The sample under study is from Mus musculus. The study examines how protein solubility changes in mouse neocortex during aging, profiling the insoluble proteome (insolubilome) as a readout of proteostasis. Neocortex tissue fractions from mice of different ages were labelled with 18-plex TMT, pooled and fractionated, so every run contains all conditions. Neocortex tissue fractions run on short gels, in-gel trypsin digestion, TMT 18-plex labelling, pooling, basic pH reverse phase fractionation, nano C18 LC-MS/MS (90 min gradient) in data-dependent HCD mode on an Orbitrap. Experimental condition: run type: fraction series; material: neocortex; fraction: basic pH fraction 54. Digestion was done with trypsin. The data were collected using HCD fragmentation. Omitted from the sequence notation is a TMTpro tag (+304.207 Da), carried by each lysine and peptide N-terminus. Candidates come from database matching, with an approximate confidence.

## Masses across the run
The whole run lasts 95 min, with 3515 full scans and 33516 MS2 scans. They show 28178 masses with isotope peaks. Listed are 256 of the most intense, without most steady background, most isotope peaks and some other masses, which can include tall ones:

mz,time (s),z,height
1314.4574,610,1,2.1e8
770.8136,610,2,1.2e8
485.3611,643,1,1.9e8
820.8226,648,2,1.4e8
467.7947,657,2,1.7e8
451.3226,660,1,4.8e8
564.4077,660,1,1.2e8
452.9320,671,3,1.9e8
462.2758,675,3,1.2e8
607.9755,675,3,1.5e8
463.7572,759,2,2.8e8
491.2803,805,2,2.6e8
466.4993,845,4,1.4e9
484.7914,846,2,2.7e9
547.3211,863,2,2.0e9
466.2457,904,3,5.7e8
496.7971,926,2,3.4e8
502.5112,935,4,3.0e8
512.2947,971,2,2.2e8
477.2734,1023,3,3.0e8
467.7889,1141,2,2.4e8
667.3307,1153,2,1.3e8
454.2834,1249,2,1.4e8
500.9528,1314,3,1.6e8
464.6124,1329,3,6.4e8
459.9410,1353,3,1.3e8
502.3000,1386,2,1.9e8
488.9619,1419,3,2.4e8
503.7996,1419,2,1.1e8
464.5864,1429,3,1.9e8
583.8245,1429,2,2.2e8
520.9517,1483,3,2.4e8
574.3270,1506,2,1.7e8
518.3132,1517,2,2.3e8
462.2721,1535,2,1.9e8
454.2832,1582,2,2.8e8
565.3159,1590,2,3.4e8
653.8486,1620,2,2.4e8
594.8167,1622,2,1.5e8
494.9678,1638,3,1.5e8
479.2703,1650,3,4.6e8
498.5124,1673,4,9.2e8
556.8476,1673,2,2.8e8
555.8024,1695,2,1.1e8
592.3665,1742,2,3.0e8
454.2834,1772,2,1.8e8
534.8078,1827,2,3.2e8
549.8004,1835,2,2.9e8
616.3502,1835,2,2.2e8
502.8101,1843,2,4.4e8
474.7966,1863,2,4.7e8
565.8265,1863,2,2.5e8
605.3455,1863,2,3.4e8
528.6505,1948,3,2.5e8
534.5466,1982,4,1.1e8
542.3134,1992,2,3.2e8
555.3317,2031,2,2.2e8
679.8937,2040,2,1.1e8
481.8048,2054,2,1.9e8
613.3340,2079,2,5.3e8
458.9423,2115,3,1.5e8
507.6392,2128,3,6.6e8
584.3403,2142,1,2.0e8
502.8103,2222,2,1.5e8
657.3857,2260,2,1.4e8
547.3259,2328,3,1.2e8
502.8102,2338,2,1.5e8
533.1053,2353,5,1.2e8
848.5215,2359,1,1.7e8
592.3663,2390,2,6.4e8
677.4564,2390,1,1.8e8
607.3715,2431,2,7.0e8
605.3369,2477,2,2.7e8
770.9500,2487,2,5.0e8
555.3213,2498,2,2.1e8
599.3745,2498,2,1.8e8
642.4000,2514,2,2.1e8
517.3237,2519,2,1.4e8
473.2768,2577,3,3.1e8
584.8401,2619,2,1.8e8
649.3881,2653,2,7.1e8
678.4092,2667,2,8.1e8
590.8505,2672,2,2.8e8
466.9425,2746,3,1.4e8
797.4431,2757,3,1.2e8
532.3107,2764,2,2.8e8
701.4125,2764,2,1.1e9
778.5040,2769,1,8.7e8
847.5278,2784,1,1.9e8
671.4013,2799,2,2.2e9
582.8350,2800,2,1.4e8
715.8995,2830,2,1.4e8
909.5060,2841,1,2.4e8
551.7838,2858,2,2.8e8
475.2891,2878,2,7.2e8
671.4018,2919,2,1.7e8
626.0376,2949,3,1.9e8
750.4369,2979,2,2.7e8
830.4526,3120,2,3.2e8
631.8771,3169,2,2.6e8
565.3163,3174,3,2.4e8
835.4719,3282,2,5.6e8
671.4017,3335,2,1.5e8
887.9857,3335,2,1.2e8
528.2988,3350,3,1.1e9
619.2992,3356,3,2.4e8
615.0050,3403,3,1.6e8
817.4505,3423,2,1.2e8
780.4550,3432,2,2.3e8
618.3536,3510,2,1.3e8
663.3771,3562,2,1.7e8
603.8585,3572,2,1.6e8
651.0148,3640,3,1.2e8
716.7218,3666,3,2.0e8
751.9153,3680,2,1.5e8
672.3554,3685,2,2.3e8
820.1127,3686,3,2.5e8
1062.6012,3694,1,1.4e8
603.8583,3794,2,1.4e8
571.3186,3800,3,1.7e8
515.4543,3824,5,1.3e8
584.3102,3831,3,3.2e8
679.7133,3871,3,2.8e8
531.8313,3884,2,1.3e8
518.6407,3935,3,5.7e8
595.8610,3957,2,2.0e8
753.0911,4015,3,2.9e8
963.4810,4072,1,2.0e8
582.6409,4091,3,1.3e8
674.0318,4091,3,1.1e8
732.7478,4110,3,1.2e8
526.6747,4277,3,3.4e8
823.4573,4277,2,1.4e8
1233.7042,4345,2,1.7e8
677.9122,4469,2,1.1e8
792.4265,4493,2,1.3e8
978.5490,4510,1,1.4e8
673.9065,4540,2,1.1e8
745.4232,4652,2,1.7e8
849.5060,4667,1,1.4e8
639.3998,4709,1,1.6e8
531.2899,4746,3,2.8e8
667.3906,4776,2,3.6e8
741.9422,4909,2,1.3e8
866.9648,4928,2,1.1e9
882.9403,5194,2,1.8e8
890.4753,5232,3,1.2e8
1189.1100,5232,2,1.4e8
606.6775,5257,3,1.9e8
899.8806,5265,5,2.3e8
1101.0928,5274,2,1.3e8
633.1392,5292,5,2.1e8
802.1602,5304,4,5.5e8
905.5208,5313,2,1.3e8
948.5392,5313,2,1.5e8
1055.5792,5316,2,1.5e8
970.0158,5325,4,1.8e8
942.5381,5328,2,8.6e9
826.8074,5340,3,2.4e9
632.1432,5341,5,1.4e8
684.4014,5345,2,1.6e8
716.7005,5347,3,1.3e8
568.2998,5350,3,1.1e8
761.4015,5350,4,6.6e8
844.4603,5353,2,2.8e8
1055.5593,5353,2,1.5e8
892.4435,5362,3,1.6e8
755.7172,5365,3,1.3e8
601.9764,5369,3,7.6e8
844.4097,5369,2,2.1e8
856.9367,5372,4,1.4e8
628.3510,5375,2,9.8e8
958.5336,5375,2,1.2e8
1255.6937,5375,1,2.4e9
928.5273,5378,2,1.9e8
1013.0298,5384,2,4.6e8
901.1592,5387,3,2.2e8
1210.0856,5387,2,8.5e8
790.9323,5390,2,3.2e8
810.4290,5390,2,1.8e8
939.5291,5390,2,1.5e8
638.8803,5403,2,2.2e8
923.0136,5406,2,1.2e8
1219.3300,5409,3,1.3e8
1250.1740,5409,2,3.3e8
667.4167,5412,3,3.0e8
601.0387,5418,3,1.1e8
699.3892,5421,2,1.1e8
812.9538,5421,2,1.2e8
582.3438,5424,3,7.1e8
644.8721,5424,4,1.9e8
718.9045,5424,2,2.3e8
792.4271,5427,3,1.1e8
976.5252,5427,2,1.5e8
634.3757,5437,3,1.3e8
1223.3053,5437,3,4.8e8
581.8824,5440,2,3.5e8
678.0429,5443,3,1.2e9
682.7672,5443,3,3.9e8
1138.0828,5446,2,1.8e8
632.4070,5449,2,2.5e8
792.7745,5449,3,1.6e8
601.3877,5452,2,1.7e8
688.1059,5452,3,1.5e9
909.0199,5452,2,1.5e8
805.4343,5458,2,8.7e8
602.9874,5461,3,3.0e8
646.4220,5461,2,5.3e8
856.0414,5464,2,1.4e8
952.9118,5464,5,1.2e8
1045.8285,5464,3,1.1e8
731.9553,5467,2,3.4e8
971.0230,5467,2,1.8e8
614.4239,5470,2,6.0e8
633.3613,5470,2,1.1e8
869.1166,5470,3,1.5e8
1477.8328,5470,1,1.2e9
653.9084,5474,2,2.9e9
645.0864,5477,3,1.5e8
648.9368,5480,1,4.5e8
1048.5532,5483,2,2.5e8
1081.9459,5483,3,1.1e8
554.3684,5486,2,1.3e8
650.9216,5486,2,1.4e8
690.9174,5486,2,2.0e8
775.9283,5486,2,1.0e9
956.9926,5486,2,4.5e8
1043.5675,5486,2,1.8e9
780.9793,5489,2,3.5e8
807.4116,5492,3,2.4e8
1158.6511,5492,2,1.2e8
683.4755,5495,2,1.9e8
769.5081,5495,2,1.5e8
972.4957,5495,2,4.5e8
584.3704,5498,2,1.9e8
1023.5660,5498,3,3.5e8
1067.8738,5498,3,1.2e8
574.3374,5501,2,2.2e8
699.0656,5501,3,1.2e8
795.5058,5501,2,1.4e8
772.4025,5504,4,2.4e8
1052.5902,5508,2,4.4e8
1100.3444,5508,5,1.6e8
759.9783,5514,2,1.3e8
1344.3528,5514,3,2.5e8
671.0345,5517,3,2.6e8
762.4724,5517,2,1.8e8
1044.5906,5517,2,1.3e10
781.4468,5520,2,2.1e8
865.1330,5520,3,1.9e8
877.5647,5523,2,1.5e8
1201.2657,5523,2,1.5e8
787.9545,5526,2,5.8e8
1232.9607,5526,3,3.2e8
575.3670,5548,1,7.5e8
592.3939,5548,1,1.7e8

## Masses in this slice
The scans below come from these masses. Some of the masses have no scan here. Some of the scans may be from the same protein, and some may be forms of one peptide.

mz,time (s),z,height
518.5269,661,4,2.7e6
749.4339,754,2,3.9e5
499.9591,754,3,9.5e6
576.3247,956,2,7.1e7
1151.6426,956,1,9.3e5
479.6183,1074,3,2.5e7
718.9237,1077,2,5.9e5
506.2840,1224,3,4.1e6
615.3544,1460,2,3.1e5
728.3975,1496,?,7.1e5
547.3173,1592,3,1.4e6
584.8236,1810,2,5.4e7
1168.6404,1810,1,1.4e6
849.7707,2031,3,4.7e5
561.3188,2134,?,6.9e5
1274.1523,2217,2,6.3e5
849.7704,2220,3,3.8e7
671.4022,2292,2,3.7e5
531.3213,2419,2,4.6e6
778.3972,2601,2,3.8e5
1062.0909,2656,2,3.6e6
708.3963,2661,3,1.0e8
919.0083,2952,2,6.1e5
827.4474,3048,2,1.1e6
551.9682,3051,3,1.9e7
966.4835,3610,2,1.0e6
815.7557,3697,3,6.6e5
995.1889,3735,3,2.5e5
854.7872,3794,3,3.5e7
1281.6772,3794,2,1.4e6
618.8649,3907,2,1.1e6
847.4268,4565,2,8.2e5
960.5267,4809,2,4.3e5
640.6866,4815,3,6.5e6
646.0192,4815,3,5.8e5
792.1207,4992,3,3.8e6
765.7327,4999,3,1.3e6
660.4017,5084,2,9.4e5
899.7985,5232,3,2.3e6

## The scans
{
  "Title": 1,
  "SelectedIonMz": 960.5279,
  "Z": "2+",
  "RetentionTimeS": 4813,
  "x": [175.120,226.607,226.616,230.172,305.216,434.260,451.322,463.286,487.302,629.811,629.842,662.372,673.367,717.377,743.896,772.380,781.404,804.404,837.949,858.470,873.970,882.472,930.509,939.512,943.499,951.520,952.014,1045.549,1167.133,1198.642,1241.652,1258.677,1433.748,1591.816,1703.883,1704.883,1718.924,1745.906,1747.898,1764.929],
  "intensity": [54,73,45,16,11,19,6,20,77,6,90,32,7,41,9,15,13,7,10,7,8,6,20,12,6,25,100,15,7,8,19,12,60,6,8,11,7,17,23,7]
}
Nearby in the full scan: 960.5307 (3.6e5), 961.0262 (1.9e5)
What each peak is: y_1 +R (175.12); y_4 +QIA (487.30); y_6 +AD (673.37); y_7 +M (804.40); y_9 +LQ (1045.55); y_11 +GR (1258.68); y_11++ (629.84); y_13++ +LD (743.90); b_1 +E (434.26); b_3 +LD (662.37); b_10 (1433.75); b_10++ (717.38); b_11++ +Q (781.40); b_12++ +I (837.95); y_11-NH3 (1241.65); b_5-NH3 (858.47); p-H2O++ (951.52); p-NH3++ (952.01); cleaved tag (305.22)
Interpretation: ELDGRLQMADQIAR (confidence 99%)

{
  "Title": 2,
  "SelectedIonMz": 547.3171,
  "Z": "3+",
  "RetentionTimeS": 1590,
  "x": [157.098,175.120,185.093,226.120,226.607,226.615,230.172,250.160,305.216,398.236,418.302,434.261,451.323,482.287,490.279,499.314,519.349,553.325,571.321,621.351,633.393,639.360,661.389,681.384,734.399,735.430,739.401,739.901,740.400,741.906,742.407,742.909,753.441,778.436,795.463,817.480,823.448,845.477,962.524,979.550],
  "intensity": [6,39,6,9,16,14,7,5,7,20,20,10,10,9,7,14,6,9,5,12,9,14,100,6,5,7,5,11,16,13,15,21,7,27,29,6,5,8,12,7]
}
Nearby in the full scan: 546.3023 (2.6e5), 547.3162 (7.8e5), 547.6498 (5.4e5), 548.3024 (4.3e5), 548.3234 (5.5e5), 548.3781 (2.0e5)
What each peak is: y_1 +R (175.12); y_4 +PAR (499.31); y_4++ (250.16); y_7 +PQA (795.46); y_7++ (398.24); y_9 +PS (979.55); y_9++ (490.28); b_1 +L (418.30); b_3 +EN (661.39); b_5 +PS (845.48); y_4-NH3 (482.29); y_5-NH3 (553.33); y_6-NH3 (681.38); y_7-NH3 (778.44); y_9-NH3 (962.52); a_2 (519.35); a_3 (633.39); a_5 (817.48); int(PS-CO) (157.10); int(PS) (185.09); int(PQ) (226.12); int(PQAPAR) (621.35); cleaved tag (305.22)
Interpretation: LENPSPQAPARR (confidence 90%)

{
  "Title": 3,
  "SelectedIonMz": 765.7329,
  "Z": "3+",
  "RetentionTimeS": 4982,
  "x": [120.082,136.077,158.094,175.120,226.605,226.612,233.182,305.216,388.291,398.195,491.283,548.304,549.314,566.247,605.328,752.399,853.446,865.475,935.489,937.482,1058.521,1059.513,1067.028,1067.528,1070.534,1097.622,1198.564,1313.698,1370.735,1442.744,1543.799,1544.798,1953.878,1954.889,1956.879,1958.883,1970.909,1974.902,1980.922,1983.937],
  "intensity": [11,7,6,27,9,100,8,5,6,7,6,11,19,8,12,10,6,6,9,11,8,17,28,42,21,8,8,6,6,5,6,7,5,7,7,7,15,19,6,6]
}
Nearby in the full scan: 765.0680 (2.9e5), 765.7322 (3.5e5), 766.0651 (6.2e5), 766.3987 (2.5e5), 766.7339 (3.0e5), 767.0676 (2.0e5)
What each peak is: y_1 +R (175.12); y_4 +MME (566.25); y_6 +VK (1097.62); y_6++ (549.31); y_8 +TD (1313.70); y_9 +E (1442.74); y_10 +T (1543.80); b_2 +GE (491.28); b_3 +N (605.33); b_4 +F (752.40); b_5 +T (853.45); b_8 +ETD (1198.56); b_10++ +VK (865.48); y_1-NH3 (158.09); immonium F (120.08); cleaved tag (305.22); y_10 13C (1544.80)
Interpretation: GENFTETDVKMMER (confidence 99%)

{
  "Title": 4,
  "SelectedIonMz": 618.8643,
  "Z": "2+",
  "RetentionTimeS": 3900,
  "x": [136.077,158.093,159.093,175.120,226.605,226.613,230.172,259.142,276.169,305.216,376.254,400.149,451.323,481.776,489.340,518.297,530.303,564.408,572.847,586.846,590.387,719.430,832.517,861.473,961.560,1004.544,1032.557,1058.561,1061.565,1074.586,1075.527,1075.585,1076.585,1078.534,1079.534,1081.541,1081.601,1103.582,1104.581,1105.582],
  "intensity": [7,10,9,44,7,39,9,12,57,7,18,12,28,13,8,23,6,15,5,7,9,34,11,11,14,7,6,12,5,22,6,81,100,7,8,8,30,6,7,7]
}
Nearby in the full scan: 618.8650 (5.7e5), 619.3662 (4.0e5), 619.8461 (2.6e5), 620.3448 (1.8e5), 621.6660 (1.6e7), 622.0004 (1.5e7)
What each peak is: y_1 +R (175.12); y_2 +T (276.17); y_4 +LE (518.30); y_7 +LTE (861.47); b_1 +A (376.25); b_2 +L (489.34); b_3 +T (590.39); b_4 +E (719.43); b_5 +L (832.52); b_6 +E (961.56); y_1-NH3 (158.09); y_2-NH3 (259.14); cleaved tag (305.22)
Interpretation: ALTELETR (confidence 99%)

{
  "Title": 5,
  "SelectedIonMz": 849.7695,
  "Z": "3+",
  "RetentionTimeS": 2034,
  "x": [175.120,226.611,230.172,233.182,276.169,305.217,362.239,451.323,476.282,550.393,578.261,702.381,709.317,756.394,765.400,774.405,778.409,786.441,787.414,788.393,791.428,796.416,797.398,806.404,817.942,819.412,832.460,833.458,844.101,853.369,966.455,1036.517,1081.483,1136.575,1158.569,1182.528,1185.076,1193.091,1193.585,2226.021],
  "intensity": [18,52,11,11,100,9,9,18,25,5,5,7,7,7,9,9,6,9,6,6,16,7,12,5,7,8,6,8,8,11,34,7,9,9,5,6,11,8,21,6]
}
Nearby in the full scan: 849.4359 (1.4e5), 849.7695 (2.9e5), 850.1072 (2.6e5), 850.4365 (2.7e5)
What each peak is: y_1 +R (175.12); y_2 +T (276.17); y_7 (709.32); y_9 +GS (853.37); y_10 +L (966.46); y_11 +D (1081.48); y_12 +T (1182.53); y_18++ (1036.52); b_1 +G (362.24); b_2 +N (476.28); b_4 +PE (702.38); b_10++ (791.43); b_18++ (1136.58); p-NH3+++ (844.10); cleaved tag (305.22)
Interpretation: GNPESSGKTDLGSSSSGDTR (confidence 99%)

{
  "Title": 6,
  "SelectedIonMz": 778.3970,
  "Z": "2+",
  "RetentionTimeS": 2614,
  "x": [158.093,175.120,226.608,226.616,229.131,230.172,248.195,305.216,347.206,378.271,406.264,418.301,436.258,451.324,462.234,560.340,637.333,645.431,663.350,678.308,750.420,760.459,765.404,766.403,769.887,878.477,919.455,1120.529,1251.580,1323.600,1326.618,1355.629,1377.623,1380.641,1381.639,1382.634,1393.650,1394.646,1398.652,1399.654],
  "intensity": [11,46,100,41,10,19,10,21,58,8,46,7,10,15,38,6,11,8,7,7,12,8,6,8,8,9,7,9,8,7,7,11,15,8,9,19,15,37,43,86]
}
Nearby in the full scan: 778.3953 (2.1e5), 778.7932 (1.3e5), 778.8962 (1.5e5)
What each peak is: y_1 +R (175.12); y_3 +TA (347.21); y_4 +D (462.23); y_6 +TD (678.31); y_8 +LQ (919.46); y_10 +NS (1120.53); b_1 +M (436.26); b_3 +NS (637.33); b_4 +L (750.42); b_5 +Q (878.48); y_1-NH3 (158.09); y_2-NH3 (229.13); p-NH3++ (769.89); cleaved tag (305.22)
Interpretation: MNSLQTDDTAR (confidence 99%)

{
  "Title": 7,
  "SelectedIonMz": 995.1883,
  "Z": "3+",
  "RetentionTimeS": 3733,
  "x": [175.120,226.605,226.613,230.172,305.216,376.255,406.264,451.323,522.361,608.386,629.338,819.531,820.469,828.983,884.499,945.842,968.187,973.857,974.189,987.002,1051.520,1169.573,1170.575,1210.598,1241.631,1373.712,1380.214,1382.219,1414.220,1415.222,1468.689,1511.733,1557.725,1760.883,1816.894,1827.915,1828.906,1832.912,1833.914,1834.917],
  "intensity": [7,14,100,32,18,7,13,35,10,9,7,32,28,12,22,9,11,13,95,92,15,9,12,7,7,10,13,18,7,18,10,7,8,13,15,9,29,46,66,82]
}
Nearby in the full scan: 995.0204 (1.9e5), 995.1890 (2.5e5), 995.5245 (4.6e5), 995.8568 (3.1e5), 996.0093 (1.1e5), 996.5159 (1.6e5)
What each peak is: y_1 +K (451.32); y_5 (819.53); b_1 +T (406.26); y_15-NH3++ (884.50); cleaved tag (305.22)
Interpretation: TGSQEGTSM[Oxidation]EGSRPAAPAEPGTLK (confidence 60%)

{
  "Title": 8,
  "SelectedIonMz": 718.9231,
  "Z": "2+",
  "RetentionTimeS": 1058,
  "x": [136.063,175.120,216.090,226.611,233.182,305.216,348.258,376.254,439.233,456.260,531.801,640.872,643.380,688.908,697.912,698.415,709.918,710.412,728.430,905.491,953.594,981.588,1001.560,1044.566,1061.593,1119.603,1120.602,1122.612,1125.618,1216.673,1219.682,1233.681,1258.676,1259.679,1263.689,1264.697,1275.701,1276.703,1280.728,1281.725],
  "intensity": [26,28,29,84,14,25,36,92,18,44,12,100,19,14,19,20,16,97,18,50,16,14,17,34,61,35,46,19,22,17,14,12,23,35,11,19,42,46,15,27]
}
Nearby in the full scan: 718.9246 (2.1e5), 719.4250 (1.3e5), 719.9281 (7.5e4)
What each peak is: y_1 +R (175.12); y_4 +PPS (456.26); y_10 (1061.59); b_1 +A (376.25); b_5 (728.43); b_7 +PR (981.59); y_4-NH3 (439.23); y_10-NH3 (1044.57); a_1 (348.26); a_7 (953.59); p-H2O++ (709.92); p-NH3++ (710.41); cleaved tag (305.22)
Interpretation: APSPAPRPPSR (confidence 90%)

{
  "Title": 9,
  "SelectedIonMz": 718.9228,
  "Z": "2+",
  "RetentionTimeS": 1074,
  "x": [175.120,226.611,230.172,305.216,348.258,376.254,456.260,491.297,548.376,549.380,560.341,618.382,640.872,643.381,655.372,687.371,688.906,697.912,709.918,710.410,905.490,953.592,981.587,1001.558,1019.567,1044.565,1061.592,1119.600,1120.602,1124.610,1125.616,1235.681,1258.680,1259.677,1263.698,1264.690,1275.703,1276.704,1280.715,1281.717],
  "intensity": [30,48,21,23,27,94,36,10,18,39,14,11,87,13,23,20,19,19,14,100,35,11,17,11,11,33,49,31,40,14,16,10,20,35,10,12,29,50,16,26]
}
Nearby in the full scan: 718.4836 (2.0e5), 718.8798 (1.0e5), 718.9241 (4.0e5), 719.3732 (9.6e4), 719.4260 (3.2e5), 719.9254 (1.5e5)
Same precursor as scan 8 and at about the same time. The peaks in common include scan 8's b_1, b_7, y_1, y_4 and y_10.
What each peak is: y_1 +R (175.12); y_4 +PPS (456.26); y_10 (1061.59); b_1 +A (376.25); b_3 +PS (560.34); b_7 (981.59); b_7++ (491.30); y_10-NH3 (1044.57); a_1 (348.26); a_7 (953.59); p-H2O++ (709.92); p-NH3++ (710.41); cleaved tag (305.22)
Interpretation: APSPAPRPPSR (confidence 90%)

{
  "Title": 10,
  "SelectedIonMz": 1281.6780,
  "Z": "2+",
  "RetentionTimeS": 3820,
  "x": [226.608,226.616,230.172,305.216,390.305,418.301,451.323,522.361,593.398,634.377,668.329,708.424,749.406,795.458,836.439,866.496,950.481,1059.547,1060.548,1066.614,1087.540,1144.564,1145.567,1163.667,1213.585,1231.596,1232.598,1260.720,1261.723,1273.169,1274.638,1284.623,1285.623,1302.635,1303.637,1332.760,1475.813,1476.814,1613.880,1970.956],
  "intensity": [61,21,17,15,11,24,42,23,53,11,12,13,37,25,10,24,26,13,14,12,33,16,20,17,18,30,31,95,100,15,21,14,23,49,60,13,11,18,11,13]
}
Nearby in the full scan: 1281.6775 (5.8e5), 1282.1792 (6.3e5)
What each peak is: y_1 +K (451.32); y_2 +A (522.36); y_3 +A (593.40); y_4 +D (708.42); y_5 +S (795.46); y_6 +A (866.50); y_8 +SL (1066.61); y_9 +P (1163.67); y_10 +P (1260.72); y_13 +GSA (1475.81); b_1 +I (418.30); b_3 +SE (634.38); b_4 +D (749.41); b_5 +S (836.44); b_6 +N (950.48); b_7 +H (1087.54); b_8 +G (1144.56); b_9 +S (1231.60); b_10 +A (1302.64); b_9-H2O (1213.59); b_10-H2O (1284.62); a_1 (390.31); a_7 (1059.55); a_10 (1274.64); p-NH3++ (1273.17); cleaved tag (305.22); a_7 13C (1060.55); b_8 13C (1145.57); b_9 13C (1232.60); y_10 13C (1261.72); b_10 13C (1303.64); y_13 13C (1476.81)
Interpretation: ISEDSNHGSAPPSLASDAAK (confidence 99%)

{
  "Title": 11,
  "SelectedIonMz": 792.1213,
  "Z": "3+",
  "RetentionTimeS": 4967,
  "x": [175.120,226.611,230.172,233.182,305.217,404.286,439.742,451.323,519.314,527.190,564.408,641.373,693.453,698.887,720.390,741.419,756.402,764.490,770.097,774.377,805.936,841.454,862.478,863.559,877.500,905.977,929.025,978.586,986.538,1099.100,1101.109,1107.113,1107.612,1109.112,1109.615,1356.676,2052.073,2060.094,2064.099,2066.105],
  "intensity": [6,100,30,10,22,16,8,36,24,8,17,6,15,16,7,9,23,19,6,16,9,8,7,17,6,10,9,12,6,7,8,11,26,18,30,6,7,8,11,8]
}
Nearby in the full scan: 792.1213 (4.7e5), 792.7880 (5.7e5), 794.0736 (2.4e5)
What each peak is: y_1 +K (451.32); y_2 +L (564.41); y_3 +E (693.45); y_4 +A (764.49); y_5 +V (863.56); y_6 +D (978.59); b_1 +V (404.29); b_2 +D (519.31); b_4 +SN (720.39); b_6++ +KE (641.37); b_7++ +D (698.89); b_8++ +D (756.40); b_9++ +V (805.94); b_10++ +A (841.45); b_11++ +E (905.98); cleaved tag (305.22)
Interpretation: VDSNKEDDVAELK (confidence 99%)

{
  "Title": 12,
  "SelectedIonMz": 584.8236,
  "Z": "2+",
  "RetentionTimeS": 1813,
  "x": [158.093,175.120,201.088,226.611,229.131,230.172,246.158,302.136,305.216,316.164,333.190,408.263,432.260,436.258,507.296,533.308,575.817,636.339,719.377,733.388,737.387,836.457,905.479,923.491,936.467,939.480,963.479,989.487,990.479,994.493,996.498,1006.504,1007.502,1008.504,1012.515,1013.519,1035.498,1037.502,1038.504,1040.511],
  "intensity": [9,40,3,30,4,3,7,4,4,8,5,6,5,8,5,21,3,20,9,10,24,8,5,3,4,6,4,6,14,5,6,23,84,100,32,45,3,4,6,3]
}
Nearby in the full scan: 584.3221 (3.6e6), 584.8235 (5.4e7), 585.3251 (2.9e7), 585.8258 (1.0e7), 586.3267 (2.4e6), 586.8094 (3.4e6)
What each peak is: y_1 +R (175.12); y_2 +A (246.16); y_3 +S (333.19); y_4 +V (432.26); y_5 +T (533.31); y_7 +AE (733.39); b_1 +M (436.26); b_2 +A (507.30); b_3 +E (636.34); b_4 +T (737.39); b_5 +V (836.46); b_6 +S (923.49); y_1-NH3 (158.09); y_2-NH3 (229.13); y_3-NH3 (316.16); b_4-H2O (719.38); b_6-H2O (905.48); a_1 (408.26); p-H2O++ (575.82); int(AET) (302.14); cleaved tag (305.22)
Interpretation: MAETVSAR (confidence 99%)

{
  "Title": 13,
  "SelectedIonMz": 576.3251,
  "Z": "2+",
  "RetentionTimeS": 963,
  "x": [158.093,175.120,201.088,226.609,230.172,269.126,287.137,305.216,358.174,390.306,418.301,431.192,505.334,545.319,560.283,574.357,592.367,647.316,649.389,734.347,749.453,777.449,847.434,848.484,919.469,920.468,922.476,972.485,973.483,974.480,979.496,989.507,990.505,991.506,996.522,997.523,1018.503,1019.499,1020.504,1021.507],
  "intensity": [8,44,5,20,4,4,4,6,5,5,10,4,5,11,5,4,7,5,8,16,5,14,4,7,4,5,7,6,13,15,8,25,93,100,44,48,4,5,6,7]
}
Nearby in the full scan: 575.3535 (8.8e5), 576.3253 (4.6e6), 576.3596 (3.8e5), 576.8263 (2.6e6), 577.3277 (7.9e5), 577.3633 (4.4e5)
What each peak is: y_1 +R (175.12); y_5 (560.28); y_6 +S (647.32); y_7 +S (734.35); b_1 +L (418.30); b_2 +S (505.33); b_3 +S (592.37); b_4 +G (649.39); b_5 +Q (777.45); b_6 +A (848.48); y_1-NH3 (158.09); y_2-NH3 (287.14); y_3-NH3 (358.17); b_3-H2O (574.36); a_1 (390.31); a_5 (749.45); cleaved tag (305.22)
Interpretation: LSSGQAER (confidence 99%)

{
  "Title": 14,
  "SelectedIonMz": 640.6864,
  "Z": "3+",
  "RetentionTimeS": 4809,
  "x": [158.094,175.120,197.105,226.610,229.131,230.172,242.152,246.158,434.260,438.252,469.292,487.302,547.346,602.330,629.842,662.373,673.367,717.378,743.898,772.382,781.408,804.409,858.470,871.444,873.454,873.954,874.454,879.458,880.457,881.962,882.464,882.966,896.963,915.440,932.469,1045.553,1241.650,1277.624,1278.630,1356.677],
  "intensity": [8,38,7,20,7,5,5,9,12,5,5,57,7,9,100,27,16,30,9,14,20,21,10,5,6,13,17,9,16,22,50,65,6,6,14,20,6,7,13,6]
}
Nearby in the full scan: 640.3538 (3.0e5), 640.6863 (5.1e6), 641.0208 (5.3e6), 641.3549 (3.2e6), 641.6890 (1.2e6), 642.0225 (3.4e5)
Same neutral mass as scan 1, in a different charge state and at about the same time. Recurring here: that scan's b_11++, y_1, y_4, y_6, y_7, y_9, y_11++ and y_13++.
What each peak is: y_1 +R (175.12); y_2 +A (246.16); y_4 +QI (487.30); y_5 +D (602.33); y_6 +A (673.37); y_7 +M (804.41); y_8 +Q (932.47); y_9 +L (1045.55); y_11++ +GR (629.84); y_13++ +LD (743.90); b_1 +E (434.26); b_2 +L (547.35); b_3 +D (662.37); b_5++ +GR (438.25); b_10++ (717.38); b_11++ +Q (781.41); y_1-NH3 (158.09); y_2-NH3 (229.13); y_4-H2O (469.29); y_8-NH3 (915.44); y_11-NH3 (1241.65); y_12-NH3 (1356.68); b_5-NH3 (858.47); int(LQ) (242.15)
Interpretation: ELDGRLQMADQIAR (confidence 99%)

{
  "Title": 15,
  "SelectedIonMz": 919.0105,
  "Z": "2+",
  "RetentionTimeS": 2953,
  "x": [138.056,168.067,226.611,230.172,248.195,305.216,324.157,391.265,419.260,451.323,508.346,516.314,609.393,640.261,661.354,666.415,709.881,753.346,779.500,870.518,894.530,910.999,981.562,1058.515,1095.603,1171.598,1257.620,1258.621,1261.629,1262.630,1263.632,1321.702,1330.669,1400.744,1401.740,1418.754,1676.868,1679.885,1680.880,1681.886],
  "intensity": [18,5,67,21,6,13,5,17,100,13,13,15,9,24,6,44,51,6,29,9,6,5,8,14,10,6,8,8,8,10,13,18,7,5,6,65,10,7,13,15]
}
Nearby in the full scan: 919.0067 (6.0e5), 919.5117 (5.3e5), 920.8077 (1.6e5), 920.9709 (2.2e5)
What each peak is: y_1 +K (451.32); y_2 +G (508.35); y_3 +T (609.39); y_4 +G (666.42); y_5 +I (779.50); y_6 +D (894.53); y_7 +S (981.56); y_8 +N (1095.60); y_10 +PE (1321.70); y_10++ (661.35); y_11 +P (1418.75); y_11++ (709.88); b_1 +N (419.26); b_2 +P (516.31); b_7 (1058.52); b_8 +I (1171.60); y_11-H2O (1400.74); y_11-NH3 (1401.74); a_1 (391.27); int(PPE) (324.16); int(PPENSD) (640.26); cleaved tag (305.22)
Interpretation: NPPENSDIGTGK (confidence 99%)

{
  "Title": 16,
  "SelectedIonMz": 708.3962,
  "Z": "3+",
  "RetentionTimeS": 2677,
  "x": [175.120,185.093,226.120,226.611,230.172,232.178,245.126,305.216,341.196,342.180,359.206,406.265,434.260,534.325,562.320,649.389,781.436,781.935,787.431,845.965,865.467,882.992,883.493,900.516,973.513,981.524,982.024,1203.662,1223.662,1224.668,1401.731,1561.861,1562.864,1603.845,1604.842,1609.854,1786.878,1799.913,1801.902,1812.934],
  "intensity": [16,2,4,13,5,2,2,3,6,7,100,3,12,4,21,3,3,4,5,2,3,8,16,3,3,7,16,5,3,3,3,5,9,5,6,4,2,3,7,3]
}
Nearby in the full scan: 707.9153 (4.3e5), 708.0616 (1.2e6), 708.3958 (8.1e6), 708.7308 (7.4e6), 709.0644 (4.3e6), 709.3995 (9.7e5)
What each peak is: y_1 +R (175.12); y_3 +PS (359.21); y_8 (1223.66); y_11 +PQL (1561.86); y_11++ (781.44); b_1 +E (434.26); b_2 +Q (562.32); b_4 +PQ (787.43); b_5 +L (900.52); b_10++ (882.99); y_2-NH3 (245.13); y_3-H2O (341.20); y_3-NH3 (342.18); b_5-NH3 (883.49); a_1 (406.27); a_2 (534.33); int(PS) (185.09); int(QP) (226.12); int(SEK) (649.39); cleaved tag (305.22); y_11++ 13C (781.94); y_8 13C (1224.67); y_11 13C (1562.86)
Interpretation: EQPQLSEKTDPSR (confidence 99%)

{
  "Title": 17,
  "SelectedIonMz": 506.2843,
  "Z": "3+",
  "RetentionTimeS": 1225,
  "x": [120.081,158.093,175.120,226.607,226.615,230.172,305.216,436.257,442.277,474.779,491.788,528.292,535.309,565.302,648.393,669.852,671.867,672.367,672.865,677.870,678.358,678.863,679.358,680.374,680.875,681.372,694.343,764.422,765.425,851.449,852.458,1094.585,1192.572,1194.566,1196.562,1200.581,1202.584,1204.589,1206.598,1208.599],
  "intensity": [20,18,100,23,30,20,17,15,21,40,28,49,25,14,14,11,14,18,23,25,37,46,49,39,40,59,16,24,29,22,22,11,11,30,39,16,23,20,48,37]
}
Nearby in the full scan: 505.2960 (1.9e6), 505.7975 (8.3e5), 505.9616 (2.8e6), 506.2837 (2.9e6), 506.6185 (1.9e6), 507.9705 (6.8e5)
What each peak is: y_1 +R (175.12); b_1 +M (436.26); b_2 +E (565.30); b_3 +E (694.34); b_6++ +TKD (671.87); y_1-NH3 (158.09); cleaved tag (305.22); b_6++ 13C (672.37); b_6++ 13C2 (672.87)
Interpretation: MEETKDR (confidence 95%)

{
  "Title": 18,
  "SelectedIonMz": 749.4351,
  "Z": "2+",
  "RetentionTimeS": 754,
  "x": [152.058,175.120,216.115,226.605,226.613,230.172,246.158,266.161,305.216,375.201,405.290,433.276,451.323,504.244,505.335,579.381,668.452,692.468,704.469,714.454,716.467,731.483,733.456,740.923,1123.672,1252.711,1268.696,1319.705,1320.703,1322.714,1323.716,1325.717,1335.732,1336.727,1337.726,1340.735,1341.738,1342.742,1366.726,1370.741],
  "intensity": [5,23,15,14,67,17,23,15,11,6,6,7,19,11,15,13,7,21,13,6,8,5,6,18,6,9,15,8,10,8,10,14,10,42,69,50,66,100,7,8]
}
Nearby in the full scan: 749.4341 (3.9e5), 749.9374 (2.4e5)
What each peak is: y_1 +R (175.12); y_2 +A (246.16); y_3 +E (375.20); y_4 +E (504.24); b_1 +Q (433.28); b_4 +KEE (1123.67); b_5 +E (1252.71); p-NH3++ (740.92); cleaved tag (305.22)
Interpretation: QKEEEAR (confidence 85%)

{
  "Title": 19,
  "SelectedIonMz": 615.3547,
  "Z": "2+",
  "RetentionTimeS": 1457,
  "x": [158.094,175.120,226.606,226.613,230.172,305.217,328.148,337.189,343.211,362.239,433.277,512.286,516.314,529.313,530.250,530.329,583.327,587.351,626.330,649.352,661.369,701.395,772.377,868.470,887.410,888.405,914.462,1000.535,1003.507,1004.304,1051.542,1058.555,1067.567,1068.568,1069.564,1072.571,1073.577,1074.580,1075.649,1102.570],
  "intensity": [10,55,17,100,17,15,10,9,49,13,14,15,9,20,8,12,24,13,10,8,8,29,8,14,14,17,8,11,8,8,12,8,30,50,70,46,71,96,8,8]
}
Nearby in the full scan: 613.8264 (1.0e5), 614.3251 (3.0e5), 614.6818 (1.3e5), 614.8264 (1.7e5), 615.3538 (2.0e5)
What each peak is: y_1 +R (175.12); y_5 (529.31); y_9 (868.47); b_1 +G (362.24); b_3 +PA (530.33); b_4 +G (587.35); b_5 +N (701.40); y_1-NH3 (158.09); y_5-NH3 (512.29); y_6-NH3 (626.33); cleaved tag (305.22)
Interpretation: GPAGNPGLSR (confidence 85%)

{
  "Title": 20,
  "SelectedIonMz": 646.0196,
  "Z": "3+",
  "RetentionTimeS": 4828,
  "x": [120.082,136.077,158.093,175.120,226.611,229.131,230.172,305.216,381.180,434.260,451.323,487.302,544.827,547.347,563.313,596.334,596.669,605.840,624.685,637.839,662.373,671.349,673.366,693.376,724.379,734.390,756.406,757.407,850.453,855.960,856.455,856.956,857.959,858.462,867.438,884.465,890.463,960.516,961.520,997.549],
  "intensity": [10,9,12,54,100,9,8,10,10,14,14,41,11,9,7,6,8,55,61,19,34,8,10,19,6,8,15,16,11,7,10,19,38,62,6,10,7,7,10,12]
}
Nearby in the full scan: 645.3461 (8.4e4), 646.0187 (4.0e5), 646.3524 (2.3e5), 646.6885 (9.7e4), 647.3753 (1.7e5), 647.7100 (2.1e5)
Relative to scan 1, the neutral mass is about 16.00 Da heavier. The peaks in common include that scan's b_1, b_3, y_1, y_4 and y_6. Moved by the same mass, divided by the ion's charge: scan 1's y_11++ to 637.84.
What each peak is: y_1 +R (175.12); y_4 +QIA (487.30); y_6 +AD (673.37); y_11++ (637.84); b_1 +E (434.26); b_2 +L (547.35); b_3 +D (662.37); y_1-NH3 (158.09); y_2-NH3 (229.13); y_7-CH4SO (756.41); y_8-CH4SO (884.47); y_9-CH4SO (997.55); y_11-CH4SO++ (605.84); b_5-NH3 (858.46); p-CH4SO+++ (624.69); cleaved tag (305.22)
Interpretation: ELDGRLQM[Oxidation]ADQIAR (confidence 90%)

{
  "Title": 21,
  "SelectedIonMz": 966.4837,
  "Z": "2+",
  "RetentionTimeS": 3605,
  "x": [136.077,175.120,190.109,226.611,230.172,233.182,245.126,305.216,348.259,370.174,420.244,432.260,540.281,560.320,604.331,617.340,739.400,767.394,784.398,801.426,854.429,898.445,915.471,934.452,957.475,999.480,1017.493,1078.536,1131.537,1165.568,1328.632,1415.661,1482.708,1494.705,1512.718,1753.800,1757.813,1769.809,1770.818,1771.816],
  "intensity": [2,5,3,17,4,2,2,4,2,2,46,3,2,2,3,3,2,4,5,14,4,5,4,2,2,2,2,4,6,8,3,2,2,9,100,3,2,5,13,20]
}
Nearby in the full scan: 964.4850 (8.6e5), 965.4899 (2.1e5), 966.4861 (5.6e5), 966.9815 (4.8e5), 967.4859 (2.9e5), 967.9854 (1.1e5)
What each peak is: y_1 +R (175.12); y_4 +GLS (432.26); y_5 +Q (560.32); y_6 +G (617.34); y_8 +PS (801.43); y_9 +N (915.47); y_10 +Y (1078.54); y_11 +S (1165.57); y_12 +Y (1328.63); y_13 +S (1415.66); y_14 +P (1512.72); b_1 +D (420.24); b_3 +PS (604.33); b_4 +Y (767.39); b_5 +S (854.43); b_6 +Y (1017.49); b_7 +N (1131.54); y_2-NH3 (245.13); y_8-NH3 (784.40); y_9-NH3 (898.45); y_14-H2O (1494.71); b_6-H2O (999.48); a_4 (739.40); p-H2O++ (957.48); int(PSGQ) (370.17); int(PSGQGL) (540.28); immonium Y (136.08); cleaved tag (305.22)
Interpretation: DPSYSYNPSGQGLSR (confidence 99%)

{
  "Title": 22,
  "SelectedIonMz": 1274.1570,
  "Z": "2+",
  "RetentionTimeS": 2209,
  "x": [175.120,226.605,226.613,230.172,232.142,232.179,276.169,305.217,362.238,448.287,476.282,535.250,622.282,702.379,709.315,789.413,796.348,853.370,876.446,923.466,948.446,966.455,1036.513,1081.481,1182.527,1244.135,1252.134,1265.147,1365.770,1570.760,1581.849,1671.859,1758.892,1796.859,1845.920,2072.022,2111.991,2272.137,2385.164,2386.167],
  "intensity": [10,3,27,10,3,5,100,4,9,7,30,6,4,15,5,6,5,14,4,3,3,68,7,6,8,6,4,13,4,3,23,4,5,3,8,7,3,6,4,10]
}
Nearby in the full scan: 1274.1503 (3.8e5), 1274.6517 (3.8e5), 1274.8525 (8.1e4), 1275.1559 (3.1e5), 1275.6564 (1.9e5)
The same neutral mass as scan 5, at another charge, but 3 min later. The peaks in common include that scan's y_1, y_2, y_7, y_9, y_10, y_11, y_12 and y_18++.
What each peak is: y_1 +R (175.12); y_2 +T (276.17); y_5 +SGD (535.25); y_6 +S (622.28); y_7 +S (709.32); y_8 +S (796.35); y_9 +G (853.37); y_10 +L (966.46); y_11 +D (1081.48); y_12 +T (1182.53); y_14 +GK (1671.86); y_15 +S (1758.89); y_16 +S (1845.92); y_16++ (923.47); y_18 +PE (2072.02); y_18++ (1036.51); b_1 +G (362.24); b_2 +N (476.28); b_4 +PE (702.38); b_5 +S (789.41); b_6 +S (876.45); b_8 +GK (1365.77); b_10 +TD (1581.85); b_18 (2272.14); y_10-H2O (948.45); a_2 (448.29); p-H2O++ (1265.15); cleaved tag (305.22)
Interpretation: GNPESSGKTDLGSSSSGDTR (confidence 99%)

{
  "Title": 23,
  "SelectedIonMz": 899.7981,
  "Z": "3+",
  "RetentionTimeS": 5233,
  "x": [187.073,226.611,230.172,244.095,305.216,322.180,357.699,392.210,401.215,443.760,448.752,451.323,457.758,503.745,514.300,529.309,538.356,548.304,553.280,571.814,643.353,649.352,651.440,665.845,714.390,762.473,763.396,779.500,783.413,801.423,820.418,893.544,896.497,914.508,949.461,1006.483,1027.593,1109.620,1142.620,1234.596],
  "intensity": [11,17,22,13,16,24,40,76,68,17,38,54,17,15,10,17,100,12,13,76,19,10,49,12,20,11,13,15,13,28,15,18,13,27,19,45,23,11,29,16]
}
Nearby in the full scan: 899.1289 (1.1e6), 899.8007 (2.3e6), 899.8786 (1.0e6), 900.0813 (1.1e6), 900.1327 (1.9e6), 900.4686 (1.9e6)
What each peak is: y_1 +K (451.32); y_2 +S (538.36); y_3 +L (651.44); y_4 +Q (779.50); y_5 +N (893.54); y_7 +SE (1109.62); b_2 +SH (529.31); b_3 +N (643.35); b_3++ (322.18); b_4 +A (714.39); b_4++ (357.70); b_5 +S (801.42); b_5++ (401.22); b_6 +I (914.51); b_6++ (457.76); b_7 +I (1027.59); b_7++ (514.30); b_8 +D (1142.62); b_8++ (571.81); b_10++ +MG (665.85); y_4-NH3 (762.47); b_5-H2O (783.41); b_5-H2O++ (392.21); b_6-H2O (896.50); b_6-H2O++ (448.75); int(GE) (187.07); int(EN) (244.10); cleaved tag (305.22)
Interpretation: SHNASIIDMGEESENQLSK (confidence 99%)

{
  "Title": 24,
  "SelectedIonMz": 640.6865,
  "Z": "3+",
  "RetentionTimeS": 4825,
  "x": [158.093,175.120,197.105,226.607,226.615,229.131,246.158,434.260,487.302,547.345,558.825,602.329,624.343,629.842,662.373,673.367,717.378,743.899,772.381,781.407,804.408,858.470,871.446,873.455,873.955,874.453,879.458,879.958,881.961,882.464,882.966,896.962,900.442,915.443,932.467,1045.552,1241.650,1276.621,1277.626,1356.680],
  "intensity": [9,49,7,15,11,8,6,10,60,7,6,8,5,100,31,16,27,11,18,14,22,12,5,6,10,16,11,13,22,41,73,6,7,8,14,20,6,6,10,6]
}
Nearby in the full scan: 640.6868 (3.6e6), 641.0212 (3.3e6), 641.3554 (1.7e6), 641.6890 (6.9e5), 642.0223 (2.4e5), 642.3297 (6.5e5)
Same precursor as scan 14 and at about the same time. Recurring here: scan 14's y_4, y_5, y_6, y_7, y_8, y_9, y_11++ and y_13++.
What each peak is: y_1 +R (175.12); y_2 +A (246.16); y_4 +QI (487.30); y_5 +D (602.33); y_6 +A (673.37); y_7 +M (804.41); y_8 +Q (932.47); y_9 +L (1045.55); y_11++ +GR (629.84); y_13++ +LD (743.90); b_1 +E (434.26); b_2 +L (547.35); b_3 +D (662.37); b_7++ (558.83); b_8++ +M (624.34); b_10++ +AD (717.38); b_11++ +Q (781.41); y_1-NH3 (158.09); y_2-NH3 (229.13); y_8-NH3 (915.44); y_11-NH3 (1241.65); y_12-NH3 (1356.68); b_5-NH3 (858.47)
Interpretation: ELDGRLQMADQIAR (confidence 99%)

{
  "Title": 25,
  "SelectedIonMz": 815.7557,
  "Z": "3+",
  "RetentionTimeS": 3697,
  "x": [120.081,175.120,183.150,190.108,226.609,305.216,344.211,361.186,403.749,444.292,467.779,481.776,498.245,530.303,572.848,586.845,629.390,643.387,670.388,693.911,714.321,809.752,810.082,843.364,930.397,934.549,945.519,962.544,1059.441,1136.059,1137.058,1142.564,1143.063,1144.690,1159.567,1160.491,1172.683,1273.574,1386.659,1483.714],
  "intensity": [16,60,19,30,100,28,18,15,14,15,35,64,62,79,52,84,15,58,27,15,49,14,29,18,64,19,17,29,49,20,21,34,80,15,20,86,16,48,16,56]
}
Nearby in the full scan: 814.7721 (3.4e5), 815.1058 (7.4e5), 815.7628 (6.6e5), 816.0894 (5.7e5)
What each peak is: y_1 +R (175.12); y_3 +GE (361.19); y_4 +H (498.25); y_6 +SE (714.32); y_7 +E (843.36); y_8 +S (930.40); y_9 +E (1059.44); y_10 +T (1160.49); y_11 +L (1273.57); y_12 +L (1386.66); y_13 +P (1483.71); b_3++ +RPE (344.21); b_5 +FQ (962.54); b_5++ (481.78); b_6++ +P (530.30); b_7 +L (1172.68); b_7++ (586.85); b_8++ +L (643.39); b_9++ +T (693.91); b_3-NH3 (670.39); b_5-NH3 (945.52); a_5 (934.55); a_7 (1144.69); p-H2O+++ (809.75); p-NH3+++ (810.08); immonium F (120.08); cleaved tag (305.22)
Interpretation: RPEFQPLLTESESEHGER (confidence 99%)

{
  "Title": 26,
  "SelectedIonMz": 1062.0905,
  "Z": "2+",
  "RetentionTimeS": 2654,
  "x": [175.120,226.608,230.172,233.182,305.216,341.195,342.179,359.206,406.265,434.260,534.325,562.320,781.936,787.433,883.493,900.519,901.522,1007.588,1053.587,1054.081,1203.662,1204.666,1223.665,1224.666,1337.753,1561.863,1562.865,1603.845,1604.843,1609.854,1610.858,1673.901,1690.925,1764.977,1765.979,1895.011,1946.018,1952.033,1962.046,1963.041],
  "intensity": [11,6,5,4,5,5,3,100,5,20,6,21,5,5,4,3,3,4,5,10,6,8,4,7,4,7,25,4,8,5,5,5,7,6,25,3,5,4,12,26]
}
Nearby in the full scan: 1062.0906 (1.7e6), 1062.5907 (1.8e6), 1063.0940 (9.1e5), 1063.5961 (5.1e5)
Same neutral mass as scan 16, in a different charge state and at about the same time. Recurring here: that scan's b_1, b_2, b_4, b_5, y_1, y_3, y_8 and y_11.
What each peak is: y_1 +R (175.12); y_3 +PS (359.21); y_6 +KTD (1007.59); y_8 +SE (1223.67); y_11 +PQL (1561.86); b_1 +E (434.26); b_2 +Q (562.32); b_4 +PQ (787.43); b_5 +L (900.52); b_10 (1764.98); y_3-H2O (341.20); y_3-NH3 (342.18); b_5-NH3 (883.49); a_1 (406.27); a_2 (534.33); p-NH3++ (1053.59); cleaved tag (305.22); b_5 13C (901.52); p-NH3++ 13C (1054.08)
Interpretation: EQPQLSEKTDPSR (confidence 99%)

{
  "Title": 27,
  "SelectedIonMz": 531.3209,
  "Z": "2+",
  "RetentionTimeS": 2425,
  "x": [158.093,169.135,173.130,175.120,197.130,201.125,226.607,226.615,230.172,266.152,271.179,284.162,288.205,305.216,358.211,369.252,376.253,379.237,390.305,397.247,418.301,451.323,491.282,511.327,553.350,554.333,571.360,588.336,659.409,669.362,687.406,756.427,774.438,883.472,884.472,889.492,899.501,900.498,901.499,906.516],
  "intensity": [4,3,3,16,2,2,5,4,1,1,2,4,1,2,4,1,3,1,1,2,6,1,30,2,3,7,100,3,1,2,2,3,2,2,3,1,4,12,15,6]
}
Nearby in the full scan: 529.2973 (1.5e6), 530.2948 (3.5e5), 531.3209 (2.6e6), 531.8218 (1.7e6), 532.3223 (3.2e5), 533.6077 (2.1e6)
What each peak is: y_1 +R (175.12); y_2 +L (288.21); y_5 +PVS (571.36); b_1 +A (376.25); b_2 +D (491.28); b_3 +P (588.34); b_4 +V (687.41); b_5 +S (774.44); y_1-NH3 (158.09); y_2-NH3 (271.18); y_3-NH3 (358.21); y_5-H2O (553.35); y_5-NH3 (554.33); y_6-NH3 (669.36); b_5-H2O (756.43); a_4 (659.41); int(PV-CO) (169.14); int(SL-CO) (173.13); int(PV) (197.13); int(SL) (201.13); int(PVS-H2O) (266.15); int(PVS) (284.16); int(PVSL) (397.25); cleaved tag (305.22)
Interpretation: ADPVSLR (confidence 99%)

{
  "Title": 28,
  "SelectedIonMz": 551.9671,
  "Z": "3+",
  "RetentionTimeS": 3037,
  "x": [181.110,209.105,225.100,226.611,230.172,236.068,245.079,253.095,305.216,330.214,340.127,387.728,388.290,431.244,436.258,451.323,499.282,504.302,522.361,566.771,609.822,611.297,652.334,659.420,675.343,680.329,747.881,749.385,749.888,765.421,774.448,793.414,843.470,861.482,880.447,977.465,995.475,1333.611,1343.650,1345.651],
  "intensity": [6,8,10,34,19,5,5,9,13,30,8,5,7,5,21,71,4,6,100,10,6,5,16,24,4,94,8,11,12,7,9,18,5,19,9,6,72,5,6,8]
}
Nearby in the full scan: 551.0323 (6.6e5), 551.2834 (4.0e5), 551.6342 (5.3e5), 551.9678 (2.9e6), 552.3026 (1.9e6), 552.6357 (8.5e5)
What each peak is: y_1 +K (451.32); y_2 +A (522.36); y_3 +H (659.42); y_3++ (330.21); y_4 +D (774.45); y_4++ (387.73); y_5 +S (861.48); y_5++ (431.24); y_8++ +DEI (609.82); b_1 +M (436.26); b_3 +DE (680.33); b_4 +I (793.41); b_5 +S (880.45); b_6 +D (995.48); b_7++ +H (566.77); y_5-H2O (843.47); b_6-H2O (977.47); a_3 (652.33); a_4 (765.42); int(HA-CO) (181.11); int(HA) (209.11); int(DH-CO) (225.10); int(DE) (245.08); int(DH) (253.10); int(SDH) (340.13); cleaved tag (305.22)
Interpretation: MDEISDHAK (confidence 99%)

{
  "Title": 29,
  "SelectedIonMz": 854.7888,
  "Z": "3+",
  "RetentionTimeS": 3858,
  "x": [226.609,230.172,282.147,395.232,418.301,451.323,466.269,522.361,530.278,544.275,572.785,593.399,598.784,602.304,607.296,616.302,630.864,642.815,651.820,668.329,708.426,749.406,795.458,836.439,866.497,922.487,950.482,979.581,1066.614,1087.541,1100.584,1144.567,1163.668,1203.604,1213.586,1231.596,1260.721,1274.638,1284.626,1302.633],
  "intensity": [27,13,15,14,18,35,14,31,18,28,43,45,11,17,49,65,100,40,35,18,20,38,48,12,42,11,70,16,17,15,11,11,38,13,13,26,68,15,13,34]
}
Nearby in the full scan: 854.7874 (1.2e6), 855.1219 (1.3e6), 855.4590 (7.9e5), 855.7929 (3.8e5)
The same neutral mass as scan 10, at another charge. Shared peaks include scan 10's y_2, y_3, y_4, y_5, y_6, y_8, y_9 and y_10.
What each peak is: y_1 +K (451.32); y_2 +A (522.36); y_3 +A (593.40); y_4 +D (708.43); y_5 +S (795.46); y_6 +A (866.50); y_7 +L (979.58); y_8 +S (1066.61); y_9 +P (1163.67); y_10 +P (1260.72); y_10++ (630.86); b_1 +I (418.30); b_4 +SED (749.41); b_5 +S (836.44); b_6 +N (950.48); b_7 +H (1087.54); b_7++ (544.28); b_8 +G (1144.57); b_8++ (572.79); b_9 +S (1231.60); b_9++ (616.30); b_10 +A (1302.63); b_10++ (651.82); b_9-H2O (1213.59); b_9-H2O++ (607.30); b_10-H2O (1284.63); b_10-H2O++ (642.82); a_6 (922.49); a_9 (1203.60); a_10 (1274.64); int(PPS) (282.15); int(PPSL) (395.23); int(PPSLA) (466.27)
Interpretation: ISEDSNHGSAPPSLASDAAK (confidence 99%)

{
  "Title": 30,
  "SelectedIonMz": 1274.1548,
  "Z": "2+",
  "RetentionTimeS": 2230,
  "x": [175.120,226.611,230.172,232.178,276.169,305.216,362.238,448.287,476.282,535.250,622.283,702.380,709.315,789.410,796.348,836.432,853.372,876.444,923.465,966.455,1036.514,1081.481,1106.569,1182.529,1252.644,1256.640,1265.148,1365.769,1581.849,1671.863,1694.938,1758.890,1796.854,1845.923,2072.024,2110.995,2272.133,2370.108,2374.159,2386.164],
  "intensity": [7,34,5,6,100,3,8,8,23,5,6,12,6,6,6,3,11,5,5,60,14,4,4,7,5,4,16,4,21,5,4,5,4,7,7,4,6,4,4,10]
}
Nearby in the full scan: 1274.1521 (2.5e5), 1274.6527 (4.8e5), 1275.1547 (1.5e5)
Same precursor as scan 22 and at about the same time. The peaks in common include scan 22's y_11, y_12, y_14, y_15, y_16, y_16++, y_18 and y_18++.
What each peak is: y_1 +R (175.12); y_2 +T (276.17); y_5 +SGD (535.25); y_6 +S (622.28); y_7 +S (709.32); y_8 +S (796.35); y_9 +G (853.37); y_10 +L (966.46); y_11 +D (1081.48); y_12 +T (1182.53); y_14 +GK (1671.86); y_14++ (836.43); y_15 +S (1758.89); y_16 +S (1845.92); y_16++ (923.47); y_18 +PE (2072.02); y_18++ (1036.51); b_1 +G (362.24); b_2 +N (476.28); b_4 +PE (702.38); b_5 +S (789.41); b_6 +S (876.44); b_8 +GK (1365.77); b_10 +TD (1581.85); b_11 +L (1694.94); b_18 (2272.13); a_2 (448.29); p-H2O++ (1265.15); cleaved tag (305.22)
Interpretation: GNPESSGKTDLGSSSSGDTR (confidence 99%)

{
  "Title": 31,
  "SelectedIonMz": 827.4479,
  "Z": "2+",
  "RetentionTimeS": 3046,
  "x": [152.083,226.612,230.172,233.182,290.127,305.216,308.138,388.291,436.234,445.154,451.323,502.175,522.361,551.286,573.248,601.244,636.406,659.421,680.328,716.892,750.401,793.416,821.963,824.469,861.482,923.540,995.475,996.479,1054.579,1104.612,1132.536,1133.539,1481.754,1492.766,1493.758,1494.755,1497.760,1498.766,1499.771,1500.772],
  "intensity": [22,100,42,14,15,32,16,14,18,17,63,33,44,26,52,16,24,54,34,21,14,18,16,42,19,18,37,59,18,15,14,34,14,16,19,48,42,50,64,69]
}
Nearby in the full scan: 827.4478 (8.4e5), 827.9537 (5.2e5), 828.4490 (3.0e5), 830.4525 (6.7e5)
Same neutral mass as scan 28, in a different charge state and at about the same time. Shared peaks include scan 28's b_3, b_4, b_6, y_1, y_2, y_3 and y_5.
What each peak is: y_1 +K (451.32); y_2 +A (522.36); y_3 +H (659.42); y_5 +SD (861.48); b_2 +MD (551.29); b_3 +E (680.33); b_4 +I (793.42); b_6 +SD (995.48); b_7 +H (1132.54); cleaved tag (305.22)
Interpretation: MDEISDHAK (confidence 99%)

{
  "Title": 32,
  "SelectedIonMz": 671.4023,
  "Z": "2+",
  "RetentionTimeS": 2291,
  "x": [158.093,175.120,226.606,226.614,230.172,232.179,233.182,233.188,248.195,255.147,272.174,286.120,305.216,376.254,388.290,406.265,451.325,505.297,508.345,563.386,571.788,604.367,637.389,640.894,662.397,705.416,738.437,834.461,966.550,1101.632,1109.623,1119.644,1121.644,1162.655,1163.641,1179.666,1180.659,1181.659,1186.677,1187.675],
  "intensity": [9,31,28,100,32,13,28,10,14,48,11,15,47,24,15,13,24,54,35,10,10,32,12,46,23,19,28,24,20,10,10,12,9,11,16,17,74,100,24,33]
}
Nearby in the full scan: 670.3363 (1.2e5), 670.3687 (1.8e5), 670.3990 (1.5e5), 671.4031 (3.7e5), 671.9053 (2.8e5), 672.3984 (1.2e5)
What each peak is: y_1 +K (451.33); y_2 +G (508.35); y_3 +E (637.39); y_4 +T (738.44); y_6 +EV (966.55); b_1 +A (376.25); b_2 +E (505.30); b_3 +V (604.37); b_4 +T (705.42); b_5 +E (834.46); p-H2O++ (662.40); cleaved tag (305.22)
Interpretation: AEVTEGK (confidence 99%)

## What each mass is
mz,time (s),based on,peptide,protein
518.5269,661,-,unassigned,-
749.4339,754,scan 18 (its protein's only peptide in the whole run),QKEEEAR,Alkbh5 (or a close relative) (rests on one peptide)
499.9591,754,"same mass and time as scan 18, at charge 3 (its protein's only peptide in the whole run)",QKEEEAR,Alkbh5 (or a close relative) (rests on one peptide)
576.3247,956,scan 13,LSSGQAER,Gprin1
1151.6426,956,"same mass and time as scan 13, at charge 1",LSSGQAER,Gprin1
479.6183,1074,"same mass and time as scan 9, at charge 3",APSPAPRPPSR,Gprin1
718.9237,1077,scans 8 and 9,APSPAPRPPSR,Gprin1
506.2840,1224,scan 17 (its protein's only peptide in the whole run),MEETKDR,Fam210a (rests on one peptide)
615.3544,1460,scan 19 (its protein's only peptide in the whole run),GPAGNPGLSR,Cul5 (rests on one peptide)
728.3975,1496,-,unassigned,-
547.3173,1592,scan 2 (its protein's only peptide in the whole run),LENPSPQAPARR,Pcsk1n (rests on one peptide)
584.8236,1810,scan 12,MAETVSAR,Gprin1
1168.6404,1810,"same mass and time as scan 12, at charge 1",MAETVSAR,Gprin1
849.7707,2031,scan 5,GNPESSGKTDLGSSSSGDTR,Gprin1
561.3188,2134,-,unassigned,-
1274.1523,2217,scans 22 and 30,GNPESSGKTDLGSSSSGDTR,Gprin1
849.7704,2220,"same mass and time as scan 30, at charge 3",GNPESSGKTDLGSSSSGDTR,Gprin1
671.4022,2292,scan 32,AEVTEGK,Gprin1
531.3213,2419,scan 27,ADPVSLR,Gprin1
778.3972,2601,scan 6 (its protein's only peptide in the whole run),MNSLQTDDTAR,Ig heavy chain V region MOPC 141 (P01819) (rests on one peptide)
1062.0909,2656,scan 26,EQPQLSEKTDPSR,Gprin1
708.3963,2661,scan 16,EQPQLSEKTDPSR,Gprin1
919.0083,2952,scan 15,NPPENSDIGTGK,Eif5
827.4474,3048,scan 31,MDEISDHAK,Eif5
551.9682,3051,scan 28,MDEISDHAK,Eif5
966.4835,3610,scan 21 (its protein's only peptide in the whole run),DPSYSYNPSGQGLSR,Bag4 (rests on one peptide)
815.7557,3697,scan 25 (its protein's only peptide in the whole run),RPEFQPLLTESESEHGER,Epm2aip1 (rests on one peptide)
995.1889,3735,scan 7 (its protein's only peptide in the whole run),TGSQEGTSM[Oxidation]EGSRPAAPAEPGTLK (uncertain),"Hid1, if the peptide is right (rests on one peptide)"
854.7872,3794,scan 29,ISEDSNHGSAPPSLASDAAK,Plcb1
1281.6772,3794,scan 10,ISEDSNHGSAPPSLASDAAK,Plcb1
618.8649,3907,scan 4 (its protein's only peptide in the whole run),ALTELETR,Cep120 (rests on one peptide)
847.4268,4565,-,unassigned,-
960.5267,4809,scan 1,ELDGRLQMADQIAR,Cadps
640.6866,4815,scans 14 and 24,ELDGRLQMADQIAR,Cadps
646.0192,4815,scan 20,ELDGRLQM[Oxidation]ADQIAR,Cadps
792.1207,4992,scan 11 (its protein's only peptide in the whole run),VDSNKEDDVAELK,Rap1gds1 (rests on one peptide)
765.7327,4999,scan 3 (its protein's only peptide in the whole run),GENFTETDVKMMER,Prnp (rests on one peptide)
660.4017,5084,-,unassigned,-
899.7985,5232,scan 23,SHNASIIDMGEESENQLSK,Cadps

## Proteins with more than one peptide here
- Scans 1, 14, 20, 23 and 24: 2 peptides of Calcium-dependent secretion activator 1 (Cadps, Q80TJ1). These scans cover residues 308-321 and 371-389 of its 1355 residues.
- Scans 5, 8, 9, 12, 13, 16, 22, 26, 27, 30 and 32: 7 peptides of G protein-regulated inducer of neurite outgrowth 1 (Gprin1, Q3UNH4). These scans cover residues 326-333, 357-363, 376-383, 420-439, 452-458, 588-600 and 762-772 of its 932 residues.
- Scans 15, 28 and 31: 2 peptides of Eukaryotic translation initiation factor 5 (Eif5, P59325). These scans cover residues 144-155 and 214-222 of its 429 residues.